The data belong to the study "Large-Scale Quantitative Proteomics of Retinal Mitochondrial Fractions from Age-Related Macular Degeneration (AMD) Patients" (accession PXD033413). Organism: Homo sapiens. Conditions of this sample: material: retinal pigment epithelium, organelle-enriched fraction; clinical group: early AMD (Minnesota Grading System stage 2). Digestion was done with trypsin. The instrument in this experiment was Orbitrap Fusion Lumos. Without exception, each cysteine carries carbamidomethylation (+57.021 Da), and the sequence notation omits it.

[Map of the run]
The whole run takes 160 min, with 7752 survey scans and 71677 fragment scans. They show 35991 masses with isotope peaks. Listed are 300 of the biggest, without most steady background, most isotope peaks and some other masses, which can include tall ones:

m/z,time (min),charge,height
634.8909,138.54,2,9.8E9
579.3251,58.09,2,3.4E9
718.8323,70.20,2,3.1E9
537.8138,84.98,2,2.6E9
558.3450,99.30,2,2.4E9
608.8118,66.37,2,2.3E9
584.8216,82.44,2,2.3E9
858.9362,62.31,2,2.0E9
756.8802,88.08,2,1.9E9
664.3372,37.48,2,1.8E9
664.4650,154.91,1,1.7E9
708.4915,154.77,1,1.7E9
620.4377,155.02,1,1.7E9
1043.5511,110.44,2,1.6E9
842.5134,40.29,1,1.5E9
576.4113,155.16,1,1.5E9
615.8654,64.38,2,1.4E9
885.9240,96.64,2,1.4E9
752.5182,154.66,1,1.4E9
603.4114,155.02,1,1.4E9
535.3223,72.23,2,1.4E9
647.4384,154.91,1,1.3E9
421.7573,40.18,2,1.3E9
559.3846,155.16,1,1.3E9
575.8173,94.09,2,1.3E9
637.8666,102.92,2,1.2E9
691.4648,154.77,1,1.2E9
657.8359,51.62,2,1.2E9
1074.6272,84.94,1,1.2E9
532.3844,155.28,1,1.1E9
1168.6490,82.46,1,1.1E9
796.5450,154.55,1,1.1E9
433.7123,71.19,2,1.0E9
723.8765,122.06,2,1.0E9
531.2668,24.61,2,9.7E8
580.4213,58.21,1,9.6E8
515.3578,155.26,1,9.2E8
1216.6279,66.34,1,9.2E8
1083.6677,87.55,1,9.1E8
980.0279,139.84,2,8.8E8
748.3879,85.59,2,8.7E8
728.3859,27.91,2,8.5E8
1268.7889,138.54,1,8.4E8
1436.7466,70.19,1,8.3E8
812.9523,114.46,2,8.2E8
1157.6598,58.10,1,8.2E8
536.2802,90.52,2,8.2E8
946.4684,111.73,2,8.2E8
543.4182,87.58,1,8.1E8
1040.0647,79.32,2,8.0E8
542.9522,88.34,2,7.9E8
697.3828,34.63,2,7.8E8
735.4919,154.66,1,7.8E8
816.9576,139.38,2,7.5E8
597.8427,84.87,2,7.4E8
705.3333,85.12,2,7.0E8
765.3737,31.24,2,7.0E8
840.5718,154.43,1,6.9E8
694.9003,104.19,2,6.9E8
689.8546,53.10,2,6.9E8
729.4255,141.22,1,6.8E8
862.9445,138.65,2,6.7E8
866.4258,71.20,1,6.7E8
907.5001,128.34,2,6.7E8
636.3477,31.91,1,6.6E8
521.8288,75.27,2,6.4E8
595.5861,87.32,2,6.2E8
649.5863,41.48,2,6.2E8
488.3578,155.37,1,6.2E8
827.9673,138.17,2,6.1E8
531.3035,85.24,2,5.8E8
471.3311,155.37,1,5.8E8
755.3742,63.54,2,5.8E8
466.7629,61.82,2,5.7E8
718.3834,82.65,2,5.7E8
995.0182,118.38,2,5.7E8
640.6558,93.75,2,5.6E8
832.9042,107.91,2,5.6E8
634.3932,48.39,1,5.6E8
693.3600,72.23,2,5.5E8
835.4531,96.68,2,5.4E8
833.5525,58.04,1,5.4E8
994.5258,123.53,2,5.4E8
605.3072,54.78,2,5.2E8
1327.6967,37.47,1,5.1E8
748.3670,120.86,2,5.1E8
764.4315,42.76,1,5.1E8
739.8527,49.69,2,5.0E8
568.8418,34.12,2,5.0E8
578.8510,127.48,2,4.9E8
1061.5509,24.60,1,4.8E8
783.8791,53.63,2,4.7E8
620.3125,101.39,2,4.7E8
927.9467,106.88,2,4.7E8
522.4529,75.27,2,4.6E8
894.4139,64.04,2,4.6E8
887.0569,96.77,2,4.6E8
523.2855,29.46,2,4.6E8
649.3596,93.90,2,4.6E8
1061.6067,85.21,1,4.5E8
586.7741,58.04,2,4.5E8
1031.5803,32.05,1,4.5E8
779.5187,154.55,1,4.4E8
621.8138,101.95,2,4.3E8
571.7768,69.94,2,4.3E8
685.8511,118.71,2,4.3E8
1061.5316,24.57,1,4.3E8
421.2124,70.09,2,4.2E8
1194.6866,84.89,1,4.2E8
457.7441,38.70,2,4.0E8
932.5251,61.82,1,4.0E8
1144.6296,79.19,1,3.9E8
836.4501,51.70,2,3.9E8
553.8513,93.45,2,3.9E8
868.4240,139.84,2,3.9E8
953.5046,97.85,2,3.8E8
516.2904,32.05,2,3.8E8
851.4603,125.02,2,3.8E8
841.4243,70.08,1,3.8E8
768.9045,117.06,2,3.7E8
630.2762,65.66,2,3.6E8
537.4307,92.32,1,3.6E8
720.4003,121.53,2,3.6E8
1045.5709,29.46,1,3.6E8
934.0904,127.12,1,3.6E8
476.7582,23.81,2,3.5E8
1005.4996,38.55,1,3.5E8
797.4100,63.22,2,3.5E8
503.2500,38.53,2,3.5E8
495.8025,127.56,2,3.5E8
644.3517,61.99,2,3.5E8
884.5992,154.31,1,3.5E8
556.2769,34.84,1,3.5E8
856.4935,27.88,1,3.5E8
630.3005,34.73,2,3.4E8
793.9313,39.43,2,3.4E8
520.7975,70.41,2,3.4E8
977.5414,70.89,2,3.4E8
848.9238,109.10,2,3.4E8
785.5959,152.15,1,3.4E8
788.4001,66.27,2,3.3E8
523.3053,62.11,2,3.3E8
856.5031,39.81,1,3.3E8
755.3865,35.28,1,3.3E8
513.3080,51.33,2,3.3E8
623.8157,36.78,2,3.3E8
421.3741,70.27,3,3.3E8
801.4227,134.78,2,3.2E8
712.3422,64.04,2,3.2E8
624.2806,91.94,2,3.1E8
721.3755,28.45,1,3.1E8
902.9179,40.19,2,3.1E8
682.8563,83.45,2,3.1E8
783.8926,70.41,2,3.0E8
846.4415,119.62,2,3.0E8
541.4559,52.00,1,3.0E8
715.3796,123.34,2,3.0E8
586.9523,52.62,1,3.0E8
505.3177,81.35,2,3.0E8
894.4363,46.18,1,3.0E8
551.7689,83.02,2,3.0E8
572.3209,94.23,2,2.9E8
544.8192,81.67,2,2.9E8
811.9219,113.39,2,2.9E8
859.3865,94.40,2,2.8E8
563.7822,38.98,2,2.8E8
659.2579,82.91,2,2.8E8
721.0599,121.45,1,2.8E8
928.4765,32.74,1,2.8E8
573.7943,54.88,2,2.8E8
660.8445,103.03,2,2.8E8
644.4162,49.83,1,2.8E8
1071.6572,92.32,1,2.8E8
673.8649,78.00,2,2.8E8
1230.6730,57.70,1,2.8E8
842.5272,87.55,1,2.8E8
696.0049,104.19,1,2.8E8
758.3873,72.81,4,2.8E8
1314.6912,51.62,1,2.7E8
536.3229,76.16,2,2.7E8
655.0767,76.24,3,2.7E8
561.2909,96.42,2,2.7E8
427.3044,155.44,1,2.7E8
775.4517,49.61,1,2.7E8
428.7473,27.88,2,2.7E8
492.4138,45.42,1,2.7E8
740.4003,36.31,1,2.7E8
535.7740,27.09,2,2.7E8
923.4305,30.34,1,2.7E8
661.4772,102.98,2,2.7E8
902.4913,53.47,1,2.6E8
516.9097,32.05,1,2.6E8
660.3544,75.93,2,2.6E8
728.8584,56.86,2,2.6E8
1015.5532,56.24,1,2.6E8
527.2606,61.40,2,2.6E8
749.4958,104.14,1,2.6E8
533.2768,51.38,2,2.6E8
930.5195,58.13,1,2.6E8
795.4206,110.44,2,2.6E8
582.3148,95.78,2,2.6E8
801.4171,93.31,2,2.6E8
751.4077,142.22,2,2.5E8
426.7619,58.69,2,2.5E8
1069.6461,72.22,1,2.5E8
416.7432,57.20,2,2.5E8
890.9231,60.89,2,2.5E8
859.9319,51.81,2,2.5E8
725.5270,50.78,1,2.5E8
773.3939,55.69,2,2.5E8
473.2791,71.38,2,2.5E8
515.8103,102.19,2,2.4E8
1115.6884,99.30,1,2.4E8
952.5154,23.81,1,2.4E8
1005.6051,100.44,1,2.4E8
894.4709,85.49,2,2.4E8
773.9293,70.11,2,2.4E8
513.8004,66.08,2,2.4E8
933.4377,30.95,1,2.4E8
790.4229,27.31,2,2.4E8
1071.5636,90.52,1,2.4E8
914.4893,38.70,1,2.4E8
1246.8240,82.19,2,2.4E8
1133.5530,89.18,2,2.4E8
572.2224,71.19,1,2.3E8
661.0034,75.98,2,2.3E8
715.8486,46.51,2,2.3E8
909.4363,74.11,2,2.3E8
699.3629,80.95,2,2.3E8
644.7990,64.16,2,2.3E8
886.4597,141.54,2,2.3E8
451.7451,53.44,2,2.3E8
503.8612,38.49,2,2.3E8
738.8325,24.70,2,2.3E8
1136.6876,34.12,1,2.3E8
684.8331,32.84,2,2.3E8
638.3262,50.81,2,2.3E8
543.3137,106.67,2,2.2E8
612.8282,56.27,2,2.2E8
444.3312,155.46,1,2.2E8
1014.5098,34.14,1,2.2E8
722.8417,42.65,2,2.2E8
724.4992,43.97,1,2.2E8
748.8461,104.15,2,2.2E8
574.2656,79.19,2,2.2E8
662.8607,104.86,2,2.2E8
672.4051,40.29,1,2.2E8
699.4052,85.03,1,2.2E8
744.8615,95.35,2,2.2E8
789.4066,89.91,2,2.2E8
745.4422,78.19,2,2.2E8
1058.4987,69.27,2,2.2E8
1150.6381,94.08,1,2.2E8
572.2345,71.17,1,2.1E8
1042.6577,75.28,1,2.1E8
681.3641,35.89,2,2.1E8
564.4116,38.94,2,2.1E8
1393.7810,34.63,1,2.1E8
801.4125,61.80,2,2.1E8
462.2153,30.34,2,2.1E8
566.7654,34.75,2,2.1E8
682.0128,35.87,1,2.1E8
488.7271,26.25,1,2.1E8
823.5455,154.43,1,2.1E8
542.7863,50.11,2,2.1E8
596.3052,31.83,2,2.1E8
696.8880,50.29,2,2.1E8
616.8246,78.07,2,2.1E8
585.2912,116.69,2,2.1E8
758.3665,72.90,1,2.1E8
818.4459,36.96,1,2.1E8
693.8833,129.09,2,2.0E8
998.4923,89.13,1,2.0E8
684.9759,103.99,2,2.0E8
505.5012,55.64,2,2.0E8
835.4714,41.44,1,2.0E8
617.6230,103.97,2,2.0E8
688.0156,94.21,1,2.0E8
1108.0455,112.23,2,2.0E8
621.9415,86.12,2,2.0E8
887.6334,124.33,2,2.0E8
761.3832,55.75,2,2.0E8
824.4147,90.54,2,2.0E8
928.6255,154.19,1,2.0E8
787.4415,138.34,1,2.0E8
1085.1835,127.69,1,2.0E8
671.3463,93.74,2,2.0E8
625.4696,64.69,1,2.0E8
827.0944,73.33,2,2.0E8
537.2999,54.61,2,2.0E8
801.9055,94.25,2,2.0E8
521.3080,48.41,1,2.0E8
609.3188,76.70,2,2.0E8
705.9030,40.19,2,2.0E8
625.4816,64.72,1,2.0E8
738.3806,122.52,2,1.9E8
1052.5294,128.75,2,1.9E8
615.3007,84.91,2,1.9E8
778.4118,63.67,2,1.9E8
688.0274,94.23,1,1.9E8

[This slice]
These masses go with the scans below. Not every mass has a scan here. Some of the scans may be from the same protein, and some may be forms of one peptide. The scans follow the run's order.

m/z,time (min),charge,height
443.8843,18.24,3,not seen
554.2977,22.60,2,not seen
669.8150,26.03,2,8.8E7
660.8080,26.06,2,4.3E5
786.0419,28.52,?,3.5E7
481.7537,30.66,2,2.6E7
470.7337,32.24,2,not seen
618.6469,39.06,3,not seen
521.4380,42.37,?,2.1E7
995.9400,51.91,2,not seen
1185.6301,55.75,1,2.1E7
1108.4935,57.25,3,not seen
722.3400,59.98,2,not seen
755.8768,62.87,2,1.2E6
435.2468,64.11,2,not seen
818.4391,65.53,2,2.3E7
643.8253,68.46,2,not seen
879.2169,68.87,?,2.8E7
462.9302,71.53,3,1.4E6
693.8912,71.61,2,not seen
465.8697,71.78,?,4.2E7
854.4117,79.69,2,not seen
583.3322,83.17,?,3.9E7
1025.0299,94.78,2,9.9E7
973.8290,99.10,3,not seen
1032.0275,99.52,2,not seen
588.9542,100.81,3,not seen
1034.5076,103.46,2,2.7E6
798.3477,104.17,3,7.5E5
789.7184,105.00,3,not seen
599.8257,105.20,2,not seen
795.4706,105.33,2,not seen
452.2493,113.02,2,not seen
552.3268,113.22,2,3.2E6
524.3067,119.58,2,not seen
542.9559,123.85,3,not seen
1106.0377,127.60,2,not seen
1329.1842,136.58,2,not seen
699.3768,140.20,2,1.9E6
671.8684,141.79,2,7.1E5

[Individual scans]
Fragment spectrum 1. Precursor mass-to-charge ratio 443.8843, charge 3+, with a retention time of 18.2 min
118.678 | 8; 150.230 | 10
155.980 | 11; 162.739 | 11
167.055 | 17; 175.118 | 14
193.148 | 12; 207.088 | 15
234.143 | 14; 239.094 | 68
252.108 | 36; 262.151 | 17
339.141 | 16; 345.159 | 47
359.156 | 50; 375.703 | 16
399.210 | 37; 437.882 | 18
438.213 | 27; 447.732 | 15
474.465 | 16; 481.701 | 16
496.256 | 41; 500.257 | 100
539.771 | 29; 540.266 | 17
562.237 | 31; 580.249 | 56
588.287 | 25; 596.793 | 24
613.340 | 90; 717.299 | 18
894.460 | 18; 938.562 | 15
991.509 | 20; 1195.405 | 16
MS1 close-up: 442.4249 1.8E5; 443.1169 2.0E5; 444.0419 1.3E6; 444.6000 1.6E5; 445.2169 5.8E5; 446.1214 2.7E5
Explained peaks: 175.118 y1; 262.151 y2; 399.210 y3; 500.257 y4; 613.340 y5; 375.703 y6 2+; 894.460 y8; 447.732 y8 2+; 991.509 y9; 496.256 y9 2+; 539.771 y10 2+; 596.793 y11 2+; 252.108 b2; 339.141 b3; 580.249 b6; 717.299 b7; 359.156 b7 2+; 588.287 y11-NH3 2+; 562.237 b6-H2O; 437.882 precursor-H2O 3+; 438.213 precursor-NH3 3+
Proposed sequence: HNSPSGHLTHSR (confident, 99%)
Source protein: Testis-expressed protein 2 (TEX2, Q8IWB9)

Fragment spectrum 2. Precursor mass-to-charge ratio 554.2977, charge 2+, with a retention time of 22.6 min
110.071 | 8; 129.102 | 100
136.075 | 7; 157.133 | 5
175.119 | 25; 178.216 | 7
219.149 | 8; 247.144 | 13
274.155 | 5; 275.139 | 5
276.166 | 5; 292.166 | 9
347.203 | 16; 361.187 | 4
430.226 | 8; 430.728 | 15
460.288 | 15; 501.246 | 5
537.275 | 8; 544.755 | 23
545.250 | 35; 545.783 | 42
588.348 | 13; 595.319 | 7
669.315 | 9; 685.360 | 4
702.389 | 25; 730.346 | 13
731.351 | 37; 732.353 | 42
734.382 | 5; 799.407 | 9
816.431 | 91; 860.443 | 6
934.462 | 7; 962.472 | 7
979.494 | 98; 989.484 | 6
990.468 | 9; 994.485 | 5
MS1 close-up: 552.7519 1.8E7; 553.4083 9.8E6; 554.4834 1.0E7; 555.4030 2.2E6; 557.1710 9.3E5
Explained peaks: 175.119 y1; 276.166 y2; 347.203 y3; 460.288 y4; 588.348 y5; 702.389 y6; 816.431 y7; 979.494 y8; 292.166 b2; 685.360 y6-NH3; 799.407 y7-NH3; 962.472 y8-NH3; 274.155 b2-H2O; 275.139 b2-NH3; 545.783 precursor-NH3 2+; 136.075 imm(Y)
Proposed sequence: KYNNQLATR (confident, 99%)
Source protein: Integrin alpha-V (ITGAV, P06756)

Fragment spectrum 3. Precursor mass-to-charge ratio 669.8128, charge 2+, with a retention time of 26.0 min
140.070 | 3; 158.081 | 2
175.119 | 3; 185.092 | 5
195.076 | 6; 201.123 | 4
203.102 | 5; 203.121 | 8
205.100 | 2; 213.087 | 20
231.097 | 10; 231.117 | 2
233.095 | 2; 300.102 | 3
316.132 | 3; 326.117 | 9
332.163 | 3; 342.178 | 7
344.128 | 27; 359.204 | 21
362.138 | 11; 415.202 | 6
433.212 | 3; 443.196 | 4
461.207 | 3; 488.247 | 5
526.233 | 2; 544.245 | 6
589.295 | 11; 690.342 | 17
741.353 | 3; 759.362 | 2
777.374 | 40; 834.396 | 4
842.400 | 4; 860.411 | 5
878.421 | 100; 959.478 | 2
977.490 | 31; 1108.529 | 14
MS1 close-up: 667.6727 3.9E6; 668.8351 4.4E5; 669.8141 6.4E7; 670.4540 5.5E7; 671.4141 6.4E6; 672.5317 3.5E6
Explained peaks: 175.119 y1; 359.204 y3; 488.247 y4; 589.295 y5; 690.342 y6; 777.374 y7; 878.421 y8; 977.490 y9; 1108.529 y10; 231.097 b2; 362.138 b3; 461.207 b4; 342.178 y3-NH3; 759.362 y7-H2O; 860.411 y8-H2O; 959.478 y9-H2O; 213.087 b2-H2O; 344.128 b3-H2O; 443.196 b4-H2O; 544.245 b5-H2O; 203.102 a2; 433.212 a4; 185.092 PS internal; 201.123 VT internal; 203.121 MV-CO internal; 205.100 TM-CO internal; 231.117 MV internal; 233.095 TM internal; 332.163 TMV internal
Proposed sequence: ETMVTSTTEPSR (confident, 99%)
Source protein: Glucosidase 2 subunit beta (PRKCSH, P14314)

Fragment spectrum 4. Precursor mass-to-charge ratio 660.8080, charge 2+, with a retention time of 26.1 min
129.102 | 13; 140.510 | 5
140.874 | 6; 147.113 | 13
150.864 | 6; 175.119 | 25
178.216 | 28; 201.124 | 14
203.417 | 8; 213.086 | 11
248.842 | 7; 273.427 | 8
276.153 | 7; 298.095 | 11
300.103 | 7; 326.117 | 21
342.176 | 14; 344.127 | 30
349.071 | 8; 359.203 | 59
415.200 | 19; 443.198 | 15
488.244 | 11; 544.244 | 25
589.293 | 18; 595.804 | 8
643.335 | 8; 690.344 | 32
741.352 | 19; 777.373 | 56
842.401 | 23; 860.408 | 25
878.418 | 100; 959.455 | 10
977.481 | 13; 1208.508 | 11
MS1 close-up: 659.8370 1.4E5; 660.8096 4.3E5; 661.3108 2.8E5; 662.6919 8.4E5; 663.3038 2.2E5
Relative to scan 3, this peptide measures about 18.01 Da lighter. Shared peaks include that scan's y1, y3, y4, y5, y6, y7, y8 and y9. Moved by the same mass: scan 3's b2 to 213.086, b3 to 344.127, b4 to 443.198.
Explained peaks: 175.119 y1; 359.203 y3; 488.244 y4; 589.293 y5; 690.344 y6; 777.373 y7; 878.418 y8; 977.481 y9; 213.086 b2; 344.127 b3; 443.198 b4; 544.244 b5; 342.176 y3-NH3; 860.408 y8-H2O; 326.117 b3-H2O; 415.200 a4; 201.124 VT internal
Proposed sequence: (pyro)-ETMVTSTTEPSR (leaning, 75%)
Source protein: Glucosidase 2 subunit beta (PRKCSH, P14314), if the peptide is right

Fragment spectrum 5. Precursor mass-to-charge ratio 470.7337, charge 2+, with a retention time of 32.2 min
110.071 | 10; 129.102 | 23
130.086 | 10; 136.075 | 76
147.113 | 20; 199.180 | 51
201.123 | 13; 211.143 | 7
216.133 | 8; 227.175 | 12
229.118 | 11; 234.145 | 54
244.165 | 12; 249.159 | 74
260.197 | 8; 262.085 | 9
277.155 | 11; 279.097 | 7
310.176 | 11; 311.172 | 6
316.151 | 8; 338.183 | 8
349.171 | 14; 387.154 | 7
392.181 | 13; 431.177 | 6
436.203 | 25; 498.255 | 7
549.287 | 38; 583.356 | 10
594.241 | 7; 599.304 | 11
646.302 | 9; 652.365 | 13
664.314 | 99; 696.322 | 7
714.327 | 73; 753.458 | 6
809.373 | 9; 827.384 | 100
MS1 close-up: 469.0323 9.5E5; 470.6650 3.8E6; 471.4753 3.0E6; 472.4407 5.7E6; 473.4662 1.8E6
Explained peaks: 147.113 y1; 234.145 y2; 349.171 y3; 436.203 y4; 549.287 y5; 664.314 y6; 827.384 y7; 277.155 b2; 392.181 b3; 129.102 y1-H2O; 130.086 y1-NH3; 216.133 y2-H2O; 646.302 y6-H2O; 809.373 y7-H2O; 249.159 a2; 201.123 LS internal; 229.118 DL internal; 279.097 YD internal; 316.151 DLS internal; 431.177 DLSD internal; 136.075 imm(Y)
Proposed sequence: IYDLSDSK (confident, 99%)
Source protein: Testis-expressed protein 2 (TEX2, Q8IWB9)

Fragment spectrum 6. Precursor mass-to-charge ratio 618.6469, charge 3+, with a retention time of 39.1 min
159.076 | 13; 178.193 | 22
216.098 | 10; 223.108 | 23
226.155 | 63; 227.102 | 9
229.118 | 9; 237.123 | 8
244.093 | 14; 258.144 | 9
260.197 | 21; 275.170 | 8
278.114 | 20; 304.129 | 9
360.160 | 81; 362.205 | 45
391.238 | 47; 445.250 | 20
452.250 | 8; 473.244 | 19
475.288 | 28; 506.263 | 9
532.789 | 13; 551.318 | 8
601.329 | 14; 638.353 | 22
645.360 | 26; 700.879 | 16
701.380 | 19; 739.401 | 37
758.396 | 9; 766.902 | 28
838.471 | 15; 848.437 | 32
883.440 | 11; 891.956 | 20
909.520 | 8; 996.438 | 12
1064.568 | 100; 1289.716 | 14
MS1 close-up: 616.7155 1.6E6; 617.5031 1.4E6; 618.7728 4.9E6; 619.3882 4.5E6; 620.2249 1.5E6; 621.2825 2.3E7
Explained peaks: 275.170 y2; 362.205 y3; 475.288 y4; 638.353 y5; 739.401 y6; 838.471 y7; 1064.568 y9; 532.789 y9 2+; 1289.716 y11; 645.360 y11 2+; 766.902 y13 2+; 848.437 y14 2+; 891.956 y15 2+; 159.076 b2; 258.144 y2-NH3; 700.879 y12-H2O 2+; 758.396 y13-NH3 2+; 883.440 y15-NH3 2+; 304.129 b3-H2O; 216.098 SQ internal; 226.155 PK internal; 227.102 EP internal; 229.118 EV internal; 244.093 NE internal; 278.114 YN internal; 452.250 EPKP internal; 551.318 PKPEV internal; 701.380 y12-H2O 2+ iso1
Proposed sequence: ASYNEPKPEVTYISQK (confident, 99%)
Source protein: Testis-expressed protein 2 (TEX2, Q8IWB9)

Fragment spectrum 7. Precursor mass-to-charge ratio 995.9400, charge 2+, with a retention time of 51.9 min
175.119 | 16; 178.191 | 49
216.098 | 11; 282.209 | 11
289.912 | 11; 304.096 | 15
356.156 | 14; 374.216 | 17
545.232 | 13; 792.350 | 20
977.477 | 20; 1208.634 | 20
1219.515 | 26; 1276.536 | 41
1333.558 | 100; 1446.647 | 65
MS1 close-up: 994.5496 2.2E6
Explained peaks: 175.119 y1; 374.216 y3; 792.350 y7; 1219.515 y11; 1276.536 y12; 1333.558 y13; 1446.647 y14; 545.232 b6; 216.098 a3; 304.096 DGM internal
Proposed sequence: GADGMILGGPQSDSDTDAQR (fairly confident, 90%)
Source protein: ATPase family gene 2 protein homolog A (AFG2A, Q8NB90)

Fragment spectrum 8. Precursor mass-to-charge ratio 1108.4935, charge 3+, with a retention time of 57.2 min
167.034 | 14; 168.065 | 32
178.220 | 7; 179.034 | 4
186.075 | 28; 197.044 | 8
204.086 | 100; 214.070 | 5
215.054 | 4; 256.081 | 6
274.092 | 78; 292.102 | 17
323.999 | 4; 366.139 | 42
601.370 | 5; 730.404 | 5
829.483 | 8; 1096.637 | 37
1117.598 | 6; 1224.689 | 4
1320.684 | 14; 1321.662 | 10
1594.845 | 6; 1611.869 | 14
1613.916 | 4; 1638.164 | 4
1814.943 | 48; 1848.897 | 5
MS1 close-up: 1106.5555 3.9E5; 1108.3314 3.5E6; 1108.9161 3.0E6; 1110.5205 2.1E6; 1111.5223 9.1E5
Explained peaks: 601.370 y6; 730.404 y7; 829.483 y8; 1096.637 y11; 1224.689 y12; 168.065 HexNAc-2H2O oxonium; 186.075 HexNAc-H2O oxonium; 204.086 HexNAc oxonium; 274.092 NeuAc-H2O oxonium; 292.102 NeuAc oxonium; 366.139 HexHexNAc oxonium; 1611.869 Y0; 1814.943 Y1
Proposed sequence: AN(HexNAc3Hex5NeuAc1)TTQPGIVEGGQVLK picked at isotope +1 (fairly confident, 90%)
Source protein: Integrin alpha-V (ITGAV, P06756)

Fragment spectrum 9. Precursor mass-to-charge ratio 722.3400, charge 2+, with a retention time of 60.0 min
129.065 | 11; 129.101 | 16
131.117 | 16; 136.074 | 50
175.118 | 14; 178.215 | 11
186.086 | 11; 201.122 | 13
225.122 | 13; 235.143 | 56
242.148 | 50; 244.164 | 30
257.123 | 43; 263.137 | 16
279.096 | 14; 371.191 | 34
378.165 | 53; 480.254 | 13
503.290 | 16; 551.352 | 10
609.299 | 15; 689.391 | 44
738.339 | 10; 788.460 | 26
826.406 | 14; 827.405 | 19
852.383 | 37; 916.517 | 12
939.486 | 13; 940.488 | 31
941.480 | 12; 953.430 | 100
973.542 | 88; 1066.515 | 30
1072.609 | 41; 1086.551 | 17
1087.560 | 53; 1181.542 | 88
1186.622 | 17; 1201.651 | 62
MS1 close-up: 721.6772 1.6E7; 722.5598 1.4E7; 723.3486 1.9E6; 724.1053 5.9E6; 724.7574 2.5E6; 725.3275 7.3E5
Explained peaks: 175.118 y1; 480.254 y4; 609.299 y5; 738.339 y6; 852.383 y7; 953.430 y8; 1066.515 y9; 1181.542 y10; 263.137 b2; 378.165 b3; 235.143 a2; 136.074 imm(Y)
Proposed sequence: VYDITNEESFAR (confident, 99%)
Source protein: Ras-related protein Rab-5A (RAB5A, P20339)

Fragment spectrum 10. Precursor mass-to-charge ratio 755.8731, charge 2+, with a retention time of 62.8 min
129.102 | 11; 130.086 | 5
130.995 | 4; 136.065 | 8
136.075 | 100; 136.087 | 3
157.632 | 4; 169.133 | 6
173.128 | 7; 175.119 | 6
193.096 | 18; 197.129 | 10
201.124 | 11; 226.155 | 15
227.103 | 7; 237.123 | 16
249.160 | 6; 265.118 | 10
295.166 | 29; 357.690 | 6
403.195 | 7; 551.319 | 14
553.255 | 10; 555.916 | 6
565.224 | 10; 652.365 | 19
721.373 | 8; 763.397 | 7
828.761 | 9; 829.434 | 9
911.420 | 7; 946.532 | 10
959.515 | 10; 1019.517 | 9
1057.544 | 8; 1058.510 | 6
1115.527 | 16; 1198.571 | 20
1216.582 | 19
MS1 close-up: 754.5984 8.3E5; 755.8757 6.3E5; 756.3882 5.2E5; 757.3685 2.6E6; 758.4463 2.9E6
Compared with scan 6, the neutral mass is about 343.19 Da lighter. Moved by the same mass: that scan's y5 to 295.166 (y2 here), y9 to 721.373 (y6 here), y11 to 946.532 (y8 here).
Explained peaks: 295.166 y2; 721.373 y6; 946.532 y8; 565.224 b5; 1115.527 b10; 1216.582 b11; 1057.544 y9-H2O; 1198.571 b11-H2O; 173.128 VT-CO internal; 201.124 VT internal; 226.155 PK internal; 227.103 EP internal; 237.123 TY-CO internal; 265.118 TY internal; 551.319 PKPEV internal; 652.365 PKPEVT internal; 136.075 imm(Y)
Proposed sequence: ASYNEPKPEVTYI (leaning, 80%)
Source protein: Testis-expressed protein 2 (TEX2, Q8IWB9), if the peptide is right

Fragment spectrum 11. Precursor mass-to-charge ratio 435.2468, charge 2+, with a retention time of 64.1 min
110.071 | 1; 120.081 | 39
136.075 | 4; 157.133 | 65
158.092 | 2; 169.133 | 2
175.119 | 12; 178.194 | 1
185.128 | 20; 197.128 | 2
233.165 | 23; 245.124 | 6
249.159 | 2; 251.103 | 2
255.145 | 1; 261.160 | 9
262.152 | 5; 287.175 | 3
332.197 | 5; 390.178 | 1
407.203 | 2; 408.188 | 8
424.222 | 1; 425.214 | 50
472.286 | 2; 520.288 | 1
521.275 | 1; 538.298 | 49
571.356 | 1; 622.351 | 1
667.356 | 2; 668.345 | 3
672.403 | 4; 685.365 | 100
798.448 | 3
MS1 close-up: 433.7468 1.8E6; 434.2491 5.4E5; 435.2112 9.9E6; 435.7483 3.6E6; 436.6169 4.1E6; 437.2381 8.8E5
Explained peaks: 175.119 y1; 262.152 y2; 425.214 y3; 538.298 y4; 685.365 y5; 798.448 y6; 185.128 b2; 332.197 b3; 158.092 y1-NH3; 245.124 y2-NH3; 407.203 y3-H2O; 408.188 y3-NH3; 520.288 y4-H2O; 521.275 y4-NH3; 667.356 y5-H2O; 668.345 y5-NH3; 157.133 a2; 233.165 LF-CO internal; 251.103 YS internal; 261.160 LF internal; 424.222 FLY internal; 120.081 imm(F); 136.075 imm(Y)
Proposed sequence: ALFLYSR (confident, 99%)
Source protein: Integrin alpha-V (ITGAV, P06756)

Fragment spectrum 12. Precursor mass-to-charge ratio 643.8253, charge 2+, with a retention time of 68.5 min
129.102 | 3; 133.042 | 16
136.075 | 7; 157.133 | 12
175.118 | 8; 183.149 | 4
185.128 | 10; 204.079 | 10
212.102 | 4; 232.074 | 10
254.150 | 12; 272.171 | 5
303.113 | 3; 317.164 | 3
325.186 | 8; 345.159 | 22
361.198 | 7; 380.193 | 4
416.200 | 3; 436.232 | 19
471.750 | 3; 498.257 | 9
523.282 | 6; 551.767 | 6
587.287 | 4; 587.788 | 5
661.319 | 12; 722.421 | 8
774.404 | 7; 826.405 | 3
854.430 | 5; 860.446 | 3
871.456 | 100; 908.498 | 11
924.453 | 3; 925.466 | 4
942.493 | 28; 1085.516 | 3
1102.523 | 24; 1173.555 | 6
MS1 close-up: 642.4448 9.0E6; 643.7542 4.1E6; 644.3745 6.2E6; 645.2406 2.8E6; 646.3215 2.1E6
Explained peaks: 175.118 y1; 361.198 y2; 498.257 y3; 661.319 y4; 774.404 y5; 871.456 y6; 436.232 y6 2+; 942.493 y7; 471.750 y7 2+; 1102.523 y8; 551.767 y8 2+; 1173.555 y9; 587.287 y9 2+; 185.128 b2; 345.159 b3; 416.200 b4; 854.430 y6-NH3; 925.466 y7-NH3; 157.133 a2; 317.164 a3; 204.079 AC-CO internal; 232.074 AC internal; 303.113 ACA internal; 133.042 imm(C(cam)); 136.075 imm(Y); 587.788 y9 2+ iso1
Proposed sequence: LACAPLYHWR (confident, 99%)
Source protein: Integrin alpha-V (ITGAV, P06756)

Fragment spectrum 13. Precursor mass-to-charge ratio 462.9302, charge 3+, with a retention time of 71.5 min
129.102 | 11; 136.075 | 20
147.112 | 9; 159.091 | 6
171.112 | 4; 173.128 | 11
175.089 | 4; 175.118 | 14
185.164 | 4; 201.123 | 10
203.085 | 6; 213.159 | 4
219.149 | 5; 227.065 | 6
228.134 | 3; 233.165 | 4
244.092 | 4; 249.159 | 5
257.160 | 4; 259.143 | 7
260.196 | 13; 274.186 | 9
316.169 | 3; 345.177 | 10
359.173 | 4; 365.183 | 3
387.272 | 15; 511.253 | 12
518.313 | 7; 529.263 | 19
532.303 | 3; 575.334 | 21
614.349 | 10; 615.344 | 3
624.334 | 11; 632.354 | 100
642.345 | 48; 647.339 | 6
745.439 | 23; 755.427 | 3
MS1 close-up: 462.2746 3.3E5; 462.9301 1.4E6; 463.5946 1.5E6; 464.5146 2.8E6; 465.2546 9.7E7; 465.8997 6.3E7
Explained peaks: 175.118 y1; 274.186 y2; 387.272 y3; 518.313 y4; 575.334 y5; 632.354 y6; 745.439 y7; 345.177 b3; 529.263 b5; 642.345 b6; 755.427 b7; 257.160 y2-NH3; 511.253 b5-H2O; 624.334 b6-H2O; 614.349 a6; 171.112 LG internal; 173.128 SI-CO internal; 185.164 IV-CO internal; 201.123 SI internal; 213.159 IV internal; 228.134 LGG internal; 359.173 LGGM internal
Proposed sequence: KTDPSILGGMIVR (confident, 99%)
Source protein: ATP synthase peripheral stalk subunit OSCP, mitochondrial (ATP5PO, P48047)

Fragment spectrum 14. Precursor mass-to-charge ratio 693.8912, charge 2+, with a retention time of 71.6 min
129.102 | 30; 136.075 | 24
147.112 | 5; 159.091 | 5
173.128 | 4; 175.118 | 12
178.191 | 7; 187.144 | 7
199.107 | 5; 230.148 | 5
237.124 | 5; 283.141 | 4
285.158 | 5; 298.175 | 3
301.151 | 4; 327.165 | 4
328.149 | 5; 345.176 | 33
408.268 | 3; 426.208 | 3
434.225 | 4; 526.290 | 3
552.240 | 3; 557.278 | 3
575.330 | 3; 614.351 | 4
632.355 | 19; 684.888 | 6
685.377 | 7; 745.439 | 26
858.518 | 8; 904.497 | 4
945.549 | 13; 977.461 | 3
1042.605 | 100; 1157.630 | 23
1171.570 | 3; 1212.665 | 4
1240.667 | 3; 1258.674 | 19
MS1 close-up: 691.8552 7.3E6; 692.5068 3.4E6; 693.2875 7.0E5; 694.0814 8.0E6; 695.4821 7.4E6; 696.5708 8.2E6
Same neutral mass as scan 13, in a different charge state and at about the same time. Recurring here: that scan's b3, y1, y5, y6 and y7.
Explained peaks: 175.118 y1; 575.330 y5; 632.355 y6; 745.439 y7; 858.518 y8; 945.549 y9; 1042.605 y10; 1157.630 y11; 1258.674 y12; 230.148 b2; 345.176 b3; 1212.665 b12; 1240.667 y12-H2O; 327.165 b3-H2O; 328.149 b3-NH3; 684.888 precursor-H2O 2+; 685.377 precursor-NH3 2+; 298.175 PSI internal
Proposed sequence: KTDPSILGGMIVR (confident, 99%)
Source protein: ATP synthase peripheral stalk subunit OSCP, mitochondrial (ATP5PO, P48047)

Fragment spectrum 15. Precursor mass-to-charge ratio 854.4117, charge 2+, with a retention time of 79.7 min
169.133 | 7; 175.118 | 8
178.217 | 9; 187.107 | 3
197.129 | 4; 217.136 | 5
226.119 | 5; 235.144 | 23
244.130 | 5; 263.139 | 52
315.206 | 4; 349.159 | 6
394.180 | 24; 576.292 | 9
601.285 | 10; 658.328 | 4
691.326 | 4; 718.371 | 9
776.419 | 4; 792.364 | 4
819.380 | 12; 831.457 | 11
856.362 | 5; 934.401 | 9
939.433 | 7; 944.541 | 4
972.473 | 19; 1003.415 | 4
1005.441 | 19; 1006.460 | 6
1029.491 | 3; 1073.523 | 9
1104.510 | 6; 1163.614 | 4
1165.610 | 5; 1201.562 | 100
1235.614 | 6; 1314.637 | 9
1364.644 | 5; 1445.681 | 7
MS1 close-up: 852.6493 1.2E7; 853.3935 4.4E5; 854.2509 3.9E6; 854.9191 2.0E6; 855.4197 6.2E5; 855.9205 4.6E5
Explained peaks: 175.118 y1; 576.292 y4; 819.380 y6; 934.401 y7; 1005.441 y8; 1104.510 y9; 1201.562 y10; 601.285 y10 2+; 1314.637 y11; 1445.681 y12; 263.139 b2; 394.180 b3; 235.144 a2; 169.133 PV-CO internal; 197.129 PV internal
Proposed sequence: YVMLPVADQDQCIR (confident, 99%)
Source protein: Haptoglobin (HP, P00738)

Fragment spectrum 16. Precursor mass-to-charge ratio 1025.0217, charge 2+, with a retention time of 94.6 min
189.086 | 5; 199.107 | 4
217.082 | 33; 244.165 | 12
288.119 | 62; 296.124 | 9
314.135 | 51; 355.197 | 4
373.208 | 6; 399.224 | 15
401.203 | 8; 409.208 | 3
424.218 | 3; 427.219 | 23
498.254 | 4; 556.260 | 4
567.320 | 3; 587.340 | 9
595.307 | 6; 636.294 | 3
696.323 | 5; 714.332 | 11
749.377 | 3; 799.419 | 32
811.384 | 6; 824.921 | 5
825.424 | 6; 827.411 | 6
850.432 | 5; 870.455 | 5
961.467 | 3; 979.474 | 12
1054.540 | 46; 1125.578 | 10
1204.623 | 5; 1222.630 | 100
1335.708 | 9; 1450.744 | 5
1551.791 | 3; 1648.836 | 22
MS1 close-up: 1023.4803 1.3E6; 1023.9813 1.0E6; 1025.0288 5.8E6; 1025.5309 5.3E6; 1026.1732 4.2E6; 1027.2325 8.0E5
Explained peaks: 244.165 y2; 373.208 y3; 587.340 y5; 799.419 y7; 870.455 y8; 1054.540 y10; 1125.578 y11; 1222.630 y12; 1335.708 y13; 1450.744 y14; 1551.791 y15; 1648.836 y16; 824.921 y16 2+; 217.082 b2; 288.119 b3; 401.203 b4; 498.254 b5; 714.332 b7; 827.411 b8; 355.197 y3-H2O; 1204.623 y12-H2O; 696.323 b7-H2O; 189.086 a2; 199.107 PT internal; 296.124 PTD-H2O internal; 314.135 PTD internal; 424.218 PAPSA internal; 427.219 LPTD internal; 556.260 PDLTE internal; 595.307 PTDLPA internal; 825.424 y16 2+ iso1
Proposed sequence: SEALPTDLPAPSAPDLTEPK (confident, 99%)
Source protein: Glucosidase 2 subunit beta (PRKCSH, P14314)

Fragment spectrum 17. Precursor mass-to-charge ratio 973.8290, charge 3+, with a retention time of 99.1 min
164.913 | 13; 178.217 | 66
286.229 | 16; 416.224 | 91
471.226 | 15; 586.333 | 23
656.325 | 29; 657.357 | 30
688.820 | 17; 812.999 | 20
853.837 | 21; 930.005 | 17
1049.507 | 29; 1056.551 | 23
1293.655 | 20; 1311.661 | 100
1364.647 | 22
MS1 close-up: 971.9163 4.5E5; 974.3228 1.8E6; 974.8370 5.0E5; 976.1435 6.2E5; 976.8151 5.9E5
Explained peaks: 416.224 y4; 586.333 y6; 657.357 y7; 1056.551 y11; 1311.661 y14; 656.325 y14 2+; 1293.655 y14-H2O
Proposed sequence: VEGGSPTLGLLGGSPSAQPGTGNVEAGIPSGR (tentative, 60%)
Source protein: Inositol-trisphosphate 3-kinase B (ITPKB, P27987), if the peptide is right

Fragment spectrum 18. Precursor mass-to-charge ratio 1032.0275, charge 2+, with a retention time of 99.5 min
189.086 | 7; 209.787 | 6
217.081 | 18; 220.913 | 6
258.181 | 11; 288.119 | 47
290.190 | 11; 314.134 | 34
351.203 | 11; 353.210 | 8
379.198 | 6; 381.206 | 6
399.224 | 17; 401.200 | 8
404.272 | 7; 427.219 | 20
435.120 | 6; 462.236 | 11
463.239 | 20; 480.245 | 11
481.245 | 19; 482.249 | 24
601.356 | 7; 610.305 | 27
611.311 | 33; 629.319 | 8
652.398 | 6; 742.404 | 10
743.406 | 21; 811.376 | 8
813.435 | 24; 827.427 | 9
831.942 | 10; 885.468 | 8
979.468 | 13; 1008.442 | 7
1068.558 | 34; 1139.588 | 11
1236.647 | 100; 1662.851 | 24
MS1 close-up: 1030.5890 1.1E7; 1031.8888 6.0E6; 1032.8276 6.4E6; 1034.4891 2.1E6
Explained peaks: 258.181 y2; 601.356 y5; 813.435 y7; 1068.558 y10; 1139.588 y11; 1236.647 y12; 1662.851 y16; 831.942 y16 2+; 217.081 b2; 288.119 b3; 401.200 b4; 480.245 b5-H2O; 189.086 a2; 314.134 PTD internal; 427.219 LPTD internal
Proposed sequence: SEALPTDLPAPSAPDLTEPK(me) (doubtful, 15%) / SEALPTDLPAPSAPDLTE(me)PK (doubtful, 15%)
Source protein: Glucosidase 2 subunit beta (PRKCSH, P14314), if the peptide is right

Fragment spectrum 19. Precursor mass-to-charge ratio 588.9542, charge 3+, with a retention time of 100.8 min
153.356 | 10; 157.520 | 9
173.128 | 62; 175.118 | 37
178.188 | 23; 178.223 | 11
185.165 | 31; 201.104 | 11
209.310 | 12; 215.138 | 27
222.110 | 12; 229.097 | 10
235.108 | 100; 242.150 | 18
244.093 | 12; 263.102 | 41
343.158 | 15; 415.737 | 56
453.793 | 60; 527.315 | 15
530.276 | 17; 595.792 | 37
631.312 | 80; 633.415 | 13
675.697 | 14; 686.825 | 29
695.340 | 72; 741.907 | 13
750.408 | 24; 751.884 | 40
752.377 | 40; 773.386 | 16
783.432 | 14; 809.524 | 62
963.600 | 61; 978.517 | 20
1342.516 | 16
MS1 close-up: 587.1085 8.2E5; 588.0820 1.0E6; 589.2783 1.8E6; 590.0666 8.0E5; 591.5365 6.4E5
Explained peaks: 175.118 y1; 415.737 y7 2+; 530.276 y9 2+; 595.792 y10 2+; 631.312 y11 2+; 695.340 y12 2+; 751.884 y13 2+; 263.102 b2; 686.825 y12-NH3 2+; 235.108 a2; 242.150 LQ internal
Proposed sequence: DFLQAMNDIRPSAMR (confident, 99%)
Source protein: ATPase family gene 2 protein homolog A (AFG2A, Q8NB90)

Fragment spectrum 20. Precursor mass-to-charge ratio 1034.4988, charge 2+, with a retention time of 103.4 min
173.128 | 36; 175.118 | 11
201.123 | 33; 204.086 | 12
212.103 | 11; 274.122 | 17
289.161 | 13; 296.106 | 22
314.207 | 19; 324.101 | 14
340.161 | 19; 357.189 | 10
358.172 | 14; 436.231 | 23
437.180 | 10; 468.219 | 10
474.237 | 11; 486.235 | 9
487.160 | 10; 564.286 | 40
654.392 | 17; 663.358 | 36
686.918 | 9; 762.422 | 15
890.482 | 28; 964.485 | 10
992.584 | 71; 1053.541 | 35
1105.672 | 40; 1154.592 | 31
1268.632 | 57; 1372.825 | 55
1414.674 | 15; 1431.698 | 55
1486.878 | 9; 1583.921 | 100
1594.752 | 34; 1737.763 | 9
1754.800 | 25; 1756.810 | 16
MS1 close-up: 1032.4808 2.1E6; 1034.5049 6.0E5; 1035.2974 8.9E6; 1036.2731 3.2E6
Explained peaks: 175.118 y1; 289.161 y2; 436.231 y3; 564.286 y4; 663.358 y5; 762.422 y6; 890.482 y7; 1053.541 y8; 1154.592 y9; 1268.632 y10; 1431.698 y11; 1594.752 y12; 1754.800 y13; 201.123 b2; 314.207 b3; 474.237 b4; 1414.674 y11-NH3; 1737.763 y13-NH3; 173.128 a2; 274.122 IC internal; 296.106 CY-CO internal; 324.101 CY internal; 487.160 CYY internal
Proposed sequence: SIICYYNTYQVVQFNR (confident, 99%)
Source protein: Ragulator complex protein LAMTOR3 (LAMTOR3, Q9UHA4)
Probably mixed in: AGQTQPNPGILPIQPALTPR [z=2] - 358.172 b4; 654.392 y6; 964.485 b10; 992.584 y9; 1105.672 y10; 1372.825 y13; 1486.878 y14; 1583.921 y15

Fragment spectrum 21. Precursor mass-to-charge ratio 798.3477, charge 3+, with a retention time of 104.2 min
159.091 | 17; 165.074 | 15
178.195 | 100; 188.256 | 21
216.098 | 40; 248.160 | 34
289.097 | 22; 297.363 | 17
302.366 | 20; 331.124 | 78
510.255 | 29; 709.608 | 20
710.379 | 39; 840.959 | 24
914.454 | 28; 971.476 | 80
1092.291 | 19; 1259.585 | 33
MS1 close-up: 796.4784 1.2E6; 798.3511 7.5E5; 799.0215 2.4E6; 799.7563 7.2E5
Explained peaks: 248.160 y2; 510.255 y4; 710.379 y6; 914.454 y8; 971.476 y9; 1259.585 y11; 216.098 b2; 331.124 b3; 289.097 CQ internal
Proposed sequence: SQDIDADGQGFCQGGFSIDFTK (fairly confident, 90%)
Source protein: Integrin alpha-V (ITGAV, P06756)

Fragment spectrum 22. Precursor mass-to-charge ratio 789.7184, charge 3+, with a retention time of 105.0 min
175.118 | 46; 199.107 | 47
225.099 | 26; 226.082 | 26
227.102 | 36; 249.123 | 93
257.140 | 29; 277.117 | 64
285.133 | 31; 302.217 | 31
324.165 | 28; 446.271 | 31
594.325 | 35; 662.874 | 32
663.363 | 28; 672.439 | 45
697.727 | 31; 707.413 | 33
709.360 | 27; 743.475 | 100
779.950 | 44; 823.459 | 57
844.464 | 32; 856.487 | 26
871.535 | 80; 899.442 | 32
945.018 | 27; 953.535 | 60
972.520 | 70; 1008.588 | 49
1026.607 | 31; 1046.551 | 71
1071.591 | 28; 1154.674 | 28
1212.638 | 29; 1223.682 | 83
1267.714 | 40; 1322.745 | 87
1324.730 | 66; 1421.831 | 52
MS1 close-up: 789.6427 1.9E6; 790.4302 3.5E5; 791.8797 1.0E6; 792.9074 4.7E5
Explained peaks: 175.118 y1; 594.325 y4; 707.413 y5; 844.464 y6; 972.520 y7; 1071.591 y8; 1267.714 y10; 1324.730 y11; 662.874 y11 2+; 226.082 b2-H2O
Proposed sequence: ENPETEEDVGPVVQHIYE(me)LR (doubtful, 30%)
Source protein: Integrin alpha-V (ITGAV, P06756), if the peptide is right

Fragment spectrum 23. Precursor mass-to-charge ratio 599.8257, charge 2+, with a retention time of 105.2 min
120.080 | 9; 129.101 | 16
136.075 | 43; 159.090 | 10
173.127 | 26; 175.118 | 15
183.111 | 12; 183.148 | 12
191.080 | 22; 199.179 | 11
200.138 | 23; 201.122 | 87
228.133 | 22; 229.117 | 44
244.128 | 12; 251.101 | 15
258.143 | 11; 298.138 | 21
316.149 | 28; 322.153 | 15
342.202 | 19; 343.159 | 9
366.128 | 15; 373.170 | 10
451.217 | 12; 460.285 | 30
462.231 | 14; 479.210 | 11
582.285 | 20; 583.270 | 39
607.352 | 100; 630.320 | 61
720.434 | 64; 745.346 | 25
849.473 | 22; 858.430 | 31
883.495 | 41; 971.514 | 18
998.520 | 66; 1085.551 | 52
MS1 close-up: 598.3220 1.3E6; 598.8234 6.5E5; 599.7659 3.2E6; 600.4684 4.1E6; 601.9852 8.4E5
Explained peaks: 175.118 y1; 460.285 y4; 607.352 y5; 720.434 y6; 883.495 y7; 998.520 y8; 1085.551 y9; 201.122 b2; 316.149 b3; 479.210 b4; 183.111 b2-H2O; 298.138 b3-H2O; 173.127 a2; 451.217 a4; 366.128 SDY internal; 120.080 imm(F); 136.075 imm(Y)
Proposed sequence: LSDYLFTLAR (confident, 99%)
Source protein: Corrinoid adenosyltransferase MMAB (MMAB, Q96EY8)

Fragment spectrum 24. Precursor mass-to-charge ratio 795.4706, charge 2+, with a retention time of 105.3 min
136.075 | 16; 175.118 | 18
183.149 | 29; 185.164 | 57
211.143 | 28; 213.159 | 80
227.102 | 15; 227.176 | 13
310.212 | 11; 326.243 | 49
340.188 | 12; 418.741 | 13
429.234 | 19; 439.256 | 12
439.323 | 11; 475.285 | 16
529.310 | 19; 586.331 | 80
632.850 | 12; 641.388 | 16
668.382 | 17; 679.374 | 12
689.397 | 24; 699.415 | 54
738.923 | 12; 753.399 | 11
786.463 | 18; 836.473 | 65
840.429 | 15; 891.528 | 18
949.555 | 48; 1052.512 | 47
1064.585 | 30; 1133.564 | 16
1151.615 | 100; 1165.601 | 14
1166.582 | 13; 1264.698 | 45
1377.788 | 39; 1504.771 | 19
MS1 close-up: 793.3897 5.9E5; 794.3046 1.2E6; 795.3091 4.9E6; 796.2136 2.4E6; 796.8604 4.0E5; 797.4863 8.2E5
Explained peaks: 175.118 y1; 529.310 y5; 586.331 y6; 699.415 y7; 836.473 y8; 418.741 y8 2+; 949.555 y9; 475.285 y9 2+; 1064.585 y10; 1151.615 y11; 1264.698 y12; 632.850 y12 2+; 1377.788 y13; 689.397 y13 2+; 738.923 y14 2+; 213.159 b2; 326.243 b3; 439.323 b4; 641.388 b6; 891.528 b8; 185.164 a2; 786.463 precursor-H2O 2+; 227.176 LL internal; 429.234 LLSD internal
Proposed sequence: IVLLSDIHLGPTVGR (confident, 99%)
Source protein: Transmembrane protein with metallophosphoesterase domain (TMPPE, Q6ZT21)
Probably mixed in: YASICQQNGIVPIVEPEILPDGDHDLKR [z=4] - 668.382 y5; 840.429 y7; 1052.512 y9; 1165.601 y10; 1504.771 y13

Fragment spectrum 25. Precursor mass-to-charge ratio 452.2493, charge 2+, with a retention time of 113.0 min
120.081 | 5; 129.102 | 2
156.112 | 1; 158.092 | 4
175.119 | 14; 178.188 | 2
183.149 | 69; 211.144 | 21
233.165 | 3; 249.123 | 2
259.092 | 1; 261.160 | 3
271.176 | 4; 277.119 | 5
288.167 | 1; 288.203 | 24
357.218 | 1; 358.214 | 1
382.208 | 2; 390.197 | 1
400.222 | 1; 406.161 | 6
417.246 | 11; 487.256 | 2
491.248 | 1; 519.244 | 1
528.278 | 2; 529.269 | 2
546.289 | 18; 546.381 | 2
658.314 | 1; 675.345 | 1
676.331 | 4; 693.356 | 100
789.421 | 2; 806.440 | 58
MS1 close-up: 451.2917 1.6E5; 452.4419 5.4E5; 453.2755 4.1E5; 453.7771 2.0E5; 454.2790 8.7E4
Explained peaks: 175.119 y1; 288.203 y2; 417.246 y3; 546.289 y4; 693.356 y5; 806.440 y6; 211.144 b2; 358.214 b3; 487.256 b4; 158.092 y1-NH3; 271.176 y2-NH3; 400.222 y3-NH3; 528.278 y4-H2O; 675.345 y5-H2O; 676.331 y5-NH3; 789.421 y6-NH3; 183.149 a2; 233.165 LF-CO internal; 249.123 FE-CO internal; 259.092 EE internal; 261.160 LF internal; 277.119 FE internal; 406.161 FEE internal; 519.244 LFEE internal; 120.081 imm(F)
Proposed sequence: PLFEELR (confident, 99%)
Source protein: Ragulator complex protein LAMTOR3 (LAMTOR3, Q9UHA4)

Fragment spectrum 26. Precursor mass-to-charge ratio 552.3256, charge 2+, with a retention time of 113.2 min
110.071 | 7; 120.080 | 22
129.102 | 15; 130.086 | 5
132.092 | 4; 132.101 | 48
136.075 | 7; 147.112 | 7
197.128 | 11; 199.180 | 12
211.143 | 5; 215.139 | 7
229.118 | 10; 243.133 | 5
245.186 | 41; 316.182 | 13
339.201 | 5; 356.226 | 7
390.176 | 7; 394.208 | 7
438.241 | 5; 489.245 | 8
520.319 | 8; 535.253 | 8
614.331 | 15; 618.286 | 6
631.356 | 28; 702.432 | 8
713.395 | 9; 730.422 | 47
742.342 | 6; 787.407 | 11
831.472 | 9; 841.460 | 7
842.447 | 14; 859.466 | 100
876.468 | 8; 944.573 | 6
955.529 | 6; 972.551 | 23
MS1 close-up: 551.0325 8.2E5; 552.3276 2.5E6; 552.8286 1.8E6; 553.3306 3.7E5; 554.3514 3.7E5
Explained peaks: 132.101 y1; 245.186 y2; 356.226 b3; 631.356 b5; 316.182 b5 2+; 730.422 b6; 859.466 b7; 972.551 b8; 339.201 b3-NH3; 614.331 b5-NH3; 713.395 b6-NH3; 841.460 b7-H2O; 842.447 b7-NH3; 955.529 b8-NH3; 702.432 a6; 831.472 a7; 215.139 EL-CO internal; 229.118 VE internal; 243.133 EL internal; 390.176 NFQ internal; 489.245 NFQV internal; 120.080 imm(F)
Proposed sequence: KLNFQVELL (confident, 99%)
Source protein: Integrin alpha-V (ITGAV, P06756)

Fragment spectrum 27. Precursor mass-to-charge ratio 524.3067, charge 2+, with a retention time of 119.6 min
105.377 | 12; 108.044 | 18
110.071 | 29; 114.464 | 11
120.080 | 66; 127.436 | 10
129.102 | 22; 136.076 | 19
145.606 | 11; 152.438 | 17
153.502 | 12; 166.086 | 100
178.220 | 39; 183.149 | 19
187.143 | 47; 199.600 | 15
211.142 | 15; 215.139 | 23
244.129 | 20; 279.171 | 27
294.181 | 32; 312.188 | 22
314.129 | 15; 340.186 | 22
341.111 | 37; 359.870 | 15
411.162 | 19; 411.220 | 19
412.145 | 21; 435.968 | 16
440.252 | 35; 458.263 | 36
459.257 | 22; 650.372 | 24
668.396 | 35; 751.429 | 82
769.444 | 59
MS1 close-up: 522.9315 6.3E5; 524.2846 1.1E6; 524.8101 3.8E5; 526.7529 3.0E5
Explained peaks: 166.086 y1; 279.171 y2; 244.129 b2; 458.263 b4; 668.396 b6; 769.444 b7; 340.186 b3-NH3; 440.252 b4-H2O; 751.429 b7-H2O; 187.143 LT-CO internal; 215.139 LT internal; 120.080 imm(F)
Proposed sequence: DKLTPITIF (confident, 99%)
Source protein: Integrin alpha-V (ITGAV, P06756)

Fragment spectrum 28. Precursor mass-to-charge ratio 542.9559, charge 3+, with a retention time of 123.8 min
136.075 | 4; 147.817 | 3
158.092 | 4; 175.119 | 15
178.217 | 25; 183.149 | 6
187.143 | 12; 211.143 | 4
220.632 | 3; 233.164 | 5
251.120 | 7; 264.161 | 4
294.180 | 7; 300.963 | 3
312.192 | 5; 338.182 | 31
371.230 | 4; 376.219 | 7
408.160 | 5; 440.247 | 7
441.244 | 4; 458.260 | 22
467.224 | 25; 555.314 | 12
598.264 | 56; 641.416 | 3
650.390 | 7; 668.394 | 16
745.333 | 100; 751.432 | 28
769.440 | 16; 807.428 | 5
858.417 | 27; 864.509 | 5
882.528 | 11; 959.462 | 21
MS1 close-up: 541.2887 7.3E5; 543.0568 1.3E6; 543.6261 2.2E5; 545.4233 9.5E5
Relative to scan 27, the neutral mass is about 579.25 Da heavier. Shared peaks include scan 27's b4, b6 and b7. Moved by the same mass: scan 27's y1 to 745.333 (y5 here), y2 to 858.417 (y6 here).
Explained peaks: 175.119 y1; 338.182 y2; 467.224 y3; 598.264 y4; 745.333 y5; 858.417 y6; 959.462 y7; 458.260 b4; 555.314 b5; 668.394 b6; 769.440 b7; 882.528 b8; 158.092 y1-NH3; 440.247 b4-H2O; 650.390 b6-H2O; 751.432 b7-H2O; 376.219 b7-H2O 2+; 864.509 b8-H2O; 183.149 PI-CO internal; 211.143 PI internal; 294.180 LTP-H2O internal; 312.192 LTP internal; 408.160 FME internal; 136.075 imm(Y)
Proposed sequence: DKLTPITIFMEYR (confident, 99%)
Source protein: Integrin alpha-V (ITGAV, P06756)

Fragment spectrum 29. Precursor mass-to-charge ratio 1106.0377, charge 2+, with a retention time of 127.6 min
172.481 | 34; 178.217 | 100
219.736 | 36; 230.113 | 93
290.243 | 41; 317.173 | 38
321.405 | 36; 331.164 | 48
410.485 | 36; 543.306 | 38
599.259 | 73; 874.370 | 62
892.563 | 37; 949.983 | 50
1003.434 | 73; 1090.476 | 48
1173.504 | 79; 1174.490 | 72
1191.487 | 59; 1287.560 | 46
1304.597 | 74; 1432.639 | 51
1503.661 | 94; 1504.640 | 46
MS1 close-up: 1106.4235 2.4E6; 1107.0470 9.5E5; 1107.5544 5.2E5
Explained peaks: 599.259 b5; 874.370 b7; 1003.434 b8; 1090.476 b9; 1191.487 b10; 1304.597 b11; 1432.639 b13; 1503.661 b14; 543.306 y5-H2O; 1173.504 b10-H2O; 1174.490 b10-NH3; 1287.560 b11-NH3; 230.113 TQ internal
Proposed sequence: GQFHEFQESTIGAAFLTQTV (fairly confident, 90%)
Source protein: Ras-related protein Rab-5A (RAB5A, P20339)

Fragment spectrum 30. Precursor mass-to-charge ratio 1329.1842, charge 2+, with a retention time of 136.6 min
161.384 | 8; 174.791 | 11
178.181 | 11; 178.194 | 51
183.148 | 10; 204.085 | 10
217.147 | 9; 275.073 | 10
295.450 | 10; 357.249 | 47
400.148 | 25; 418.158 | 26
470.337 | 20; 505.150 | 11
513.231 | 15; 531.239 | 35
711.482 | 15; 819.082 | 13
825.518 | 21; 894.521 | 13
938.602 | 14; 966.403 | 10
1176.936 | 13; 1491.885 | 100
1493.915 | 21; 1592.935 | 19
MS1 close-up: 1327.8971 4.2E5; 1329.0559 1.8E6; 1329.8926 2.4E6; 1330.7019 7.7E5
Explained peaks: 357.249 y3; 470.337 y4; 711.482 y6; 825.518 y7; 938.602 y8; 1491.885 y13; 1592.935 y14; 418.158 b4; 531.239 b5; 400.148 b4-H2O; 513.231 b5-H2O
Proposed sequence: SNSEIICCTTPSLQQLNLQLPLK (fairly confident, 90%)
Source protein: Hepatocyte growth factor receptor (MET, P08581)

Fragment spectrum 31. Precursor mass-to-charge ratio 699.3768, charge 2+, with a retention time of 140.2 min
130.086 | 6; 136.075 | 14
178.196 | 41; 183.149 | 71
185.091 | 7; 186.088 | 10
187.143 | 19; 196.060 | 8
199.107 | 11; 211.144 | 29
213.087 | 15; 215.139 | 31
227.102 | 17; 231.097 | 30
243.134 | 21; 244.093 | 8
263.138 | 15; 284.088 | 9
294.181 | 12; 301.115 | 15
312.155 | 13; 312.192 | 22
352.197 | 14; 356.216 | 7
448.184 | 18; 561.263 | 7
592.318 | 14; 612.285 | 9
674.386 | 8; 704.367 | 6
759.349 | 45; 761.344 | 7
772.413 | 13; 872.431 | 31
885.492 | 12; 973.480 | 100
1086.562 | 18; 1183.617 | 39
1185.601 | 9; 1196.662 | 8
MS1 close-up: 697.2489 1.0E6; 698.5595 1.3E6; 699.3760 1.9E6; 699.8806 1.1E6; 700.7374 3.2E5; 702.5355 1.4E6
Explained peaks: 352.197 y2; 612.285 y4; 759.349 y5; 872.431 y6; 973.480 y7; 1086.562 y8; 1183.617 y9; 592.318 y9 2+; 215.139 b2; 312.192 b3; 294.181 b3-H2O; 187.143 a2; 183.149 PI-CO internal; 199.107 TP internal; 211.144 PI internal; 136.075 imm(Y)
Proposed sequence: LTPITIFMEYR(me) (leaning, 80%) / LTPITIFME(me)YR (doubtful, 10%)
Source protein: Integrin alpha-V (ITGAV, P06756)

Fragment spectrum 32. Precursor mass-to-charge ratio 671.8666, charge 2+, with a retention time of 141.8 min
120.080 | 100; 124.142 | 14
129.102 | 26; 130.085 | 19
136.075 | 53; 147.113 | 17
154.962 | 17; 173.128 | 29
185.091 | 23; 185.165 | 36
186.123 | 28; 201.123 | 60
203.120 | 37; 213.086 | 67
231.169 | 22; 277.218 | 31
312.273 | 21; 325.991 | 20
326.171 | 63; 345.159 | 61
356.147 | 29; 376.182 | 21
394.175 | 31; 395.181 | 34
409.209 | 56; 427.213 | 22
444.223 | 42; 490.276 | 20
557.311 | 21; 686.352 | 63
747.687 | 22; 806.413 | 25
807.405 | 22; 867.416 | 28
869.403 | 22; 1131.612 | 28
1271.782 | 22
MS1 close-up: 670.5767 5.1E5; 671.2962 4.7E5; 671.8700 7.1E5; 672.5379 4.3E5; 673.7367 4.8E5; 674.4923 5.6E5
Explained peaks: 231.169 y2; 345.159 b3; 444.223 b4; 557.311 b5; 686.352 b6; 203.120 a2
Proposed sequence: MVNVLEPDITVI (fairly confident, 90%)
Source protein: Transmembrane protein with metallophosphoesterase domain (TMPPE, Q6ZT21)

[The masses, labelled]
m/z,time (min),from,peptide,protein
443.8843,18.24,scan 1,HNSPSGHLTHSR,TEX2
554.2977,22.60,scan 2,KYNNQLATR,ITGAV
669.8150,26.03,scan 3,ETMVTSTTEPSR,PRKCSH
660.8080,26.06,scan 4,(pyro)-ETMVTSTTEPSR (uncertain),"PRKCSH, if the peptide is right"
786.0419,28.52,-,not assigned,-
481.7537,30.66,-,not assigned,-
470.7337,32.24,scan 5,IYDLSDSK,TEX2
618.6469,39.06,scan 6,ASYNEPKPEVTYISQK,TEX2
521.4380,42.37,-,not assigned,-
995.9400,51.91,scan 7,GADGMILGGPQSDSDTDAQR,AFG2A
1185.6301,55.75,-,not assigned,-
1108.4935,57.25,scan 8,AN(HexNAc3Hex5NeuAc1)TTQPGIVEGGQVLK picked at isotope +1,ITGAV
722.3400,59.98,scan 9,VYDITNEESFAR,RAB5A
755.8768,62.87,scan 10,ASYNEPKPEVTYI (uncertain),"TEX2, if the peptide is right"
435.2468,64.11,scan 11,ALFLYSR,ITGAV
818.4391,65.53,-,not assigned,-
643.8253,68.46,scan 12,LACAPLYHWR,ITGAV
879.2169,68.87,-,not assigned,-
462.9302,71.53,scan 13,KTDPSILGGMIVR,ATP5PO
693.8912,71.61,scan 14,KTDPSILGGMIVR,ATP5PO
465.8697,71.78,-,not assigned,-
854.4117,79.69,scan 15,YVMLPVADQDQCIR,HP
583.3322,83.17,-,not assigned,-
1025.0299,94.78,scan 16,SEALPTDLPAPSAPDLTEPK,PRKCSH
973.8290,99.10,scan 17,VEGGSPTLGLLGGSPSAQPGTGNVEAGIPSGR (uncertain),"ITPKB, if the peptide is right"
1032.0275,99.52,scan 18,SEALPTDLPAPSAPDLTEPK(me) (only a guess),"PRKCSH, if the peptide is right"
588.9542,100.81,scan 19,DFLQAMNDIRPSAMR,AFG2A
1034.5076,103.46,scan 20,SIICYYNTYQVVQFNR,LAMTOR3
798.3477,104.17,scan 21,SQDIDADGQGFCQGGFSIDFTK,ITGAV
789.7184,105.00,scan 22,ENPETEEDVGPVVQHIYE(me)LR (only a guess),"ITGAV, if the peptide is right"
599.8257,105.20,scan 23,LSDYLFTLAR,MMAB
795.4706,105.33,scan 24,IVLLSDIHLGPTVGR,TMPPE
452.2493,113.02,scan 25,PLFEELR,LAMTOR3
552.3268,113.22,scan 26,KLNFQVELL,ITGAV
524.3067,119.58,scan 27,DKLTPITIF,ITGAV
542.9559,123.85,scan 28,DKLTPITIFMEYR,ITGAV
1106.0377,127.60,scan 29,GQFHEFQESTIGAAFLTQTV,RAB5A
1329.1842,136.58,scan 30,SNSEIICCTTPSLQQLNLQLPLK,MET
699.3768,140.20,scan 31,LTPITIFMEYR(me) (site uncertain),ITGAV
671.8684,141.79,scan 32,MVNVLEPDITVI,TMPPE

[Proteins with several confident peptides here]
- Scans 1, 5 and 6: 3 peptides of Testis-expressed protein 2 (TEX2, Q8IWB9). These scans cover residues 592-615 and 734-745 of its 1127 residues. Scan 10 may belong here too.
- Scans 2, 8, 11, 12, 21, 26, 27, 28 and 31: 9 peptides of Integrin alpha-V (ITGAV, P06756). These scans cover residues 73-88, 136-145, 174-195, 233-241, 520-528, 541-547 and 580-592 of its 1048 residues. Scan 22 may belong here too.
- Scans 3 and 16: 2 peptides of Glucosidase 2 subunit beta (PRKCSH, P14314). These scans cover residues 282-301 and 488-499 of its 528 residues. Scans 4 and 18 may belong here too.
- Scans 7 and 19: 2 peptides of ATPase family gene 2 protein homolog A (AFG2A, Q8NB90). These scans cover residues 197-216 and 601-615 of its 893 residues.
- Scans 9 and 29: 2 peptides of Ras-related protein Rab-5A (RAB5A, P20339). These scans cover residues 43-62 and 99-110 of its 215 residues.
- Scans 20 and 25: 2 peptides of Ragulator complex protein LAMTOR3 (LAMTOR3, Q9UHA4). These scans cover residues 70-85 and 112-118 of its 124 residues.
- Scans 24 and 32: 2 peptides of Transmembrane protein with metallophosphoesterase domain (TMPPE, Q6ZT21). These scans cover residues 209-223 and 232-243 of its 453 residues.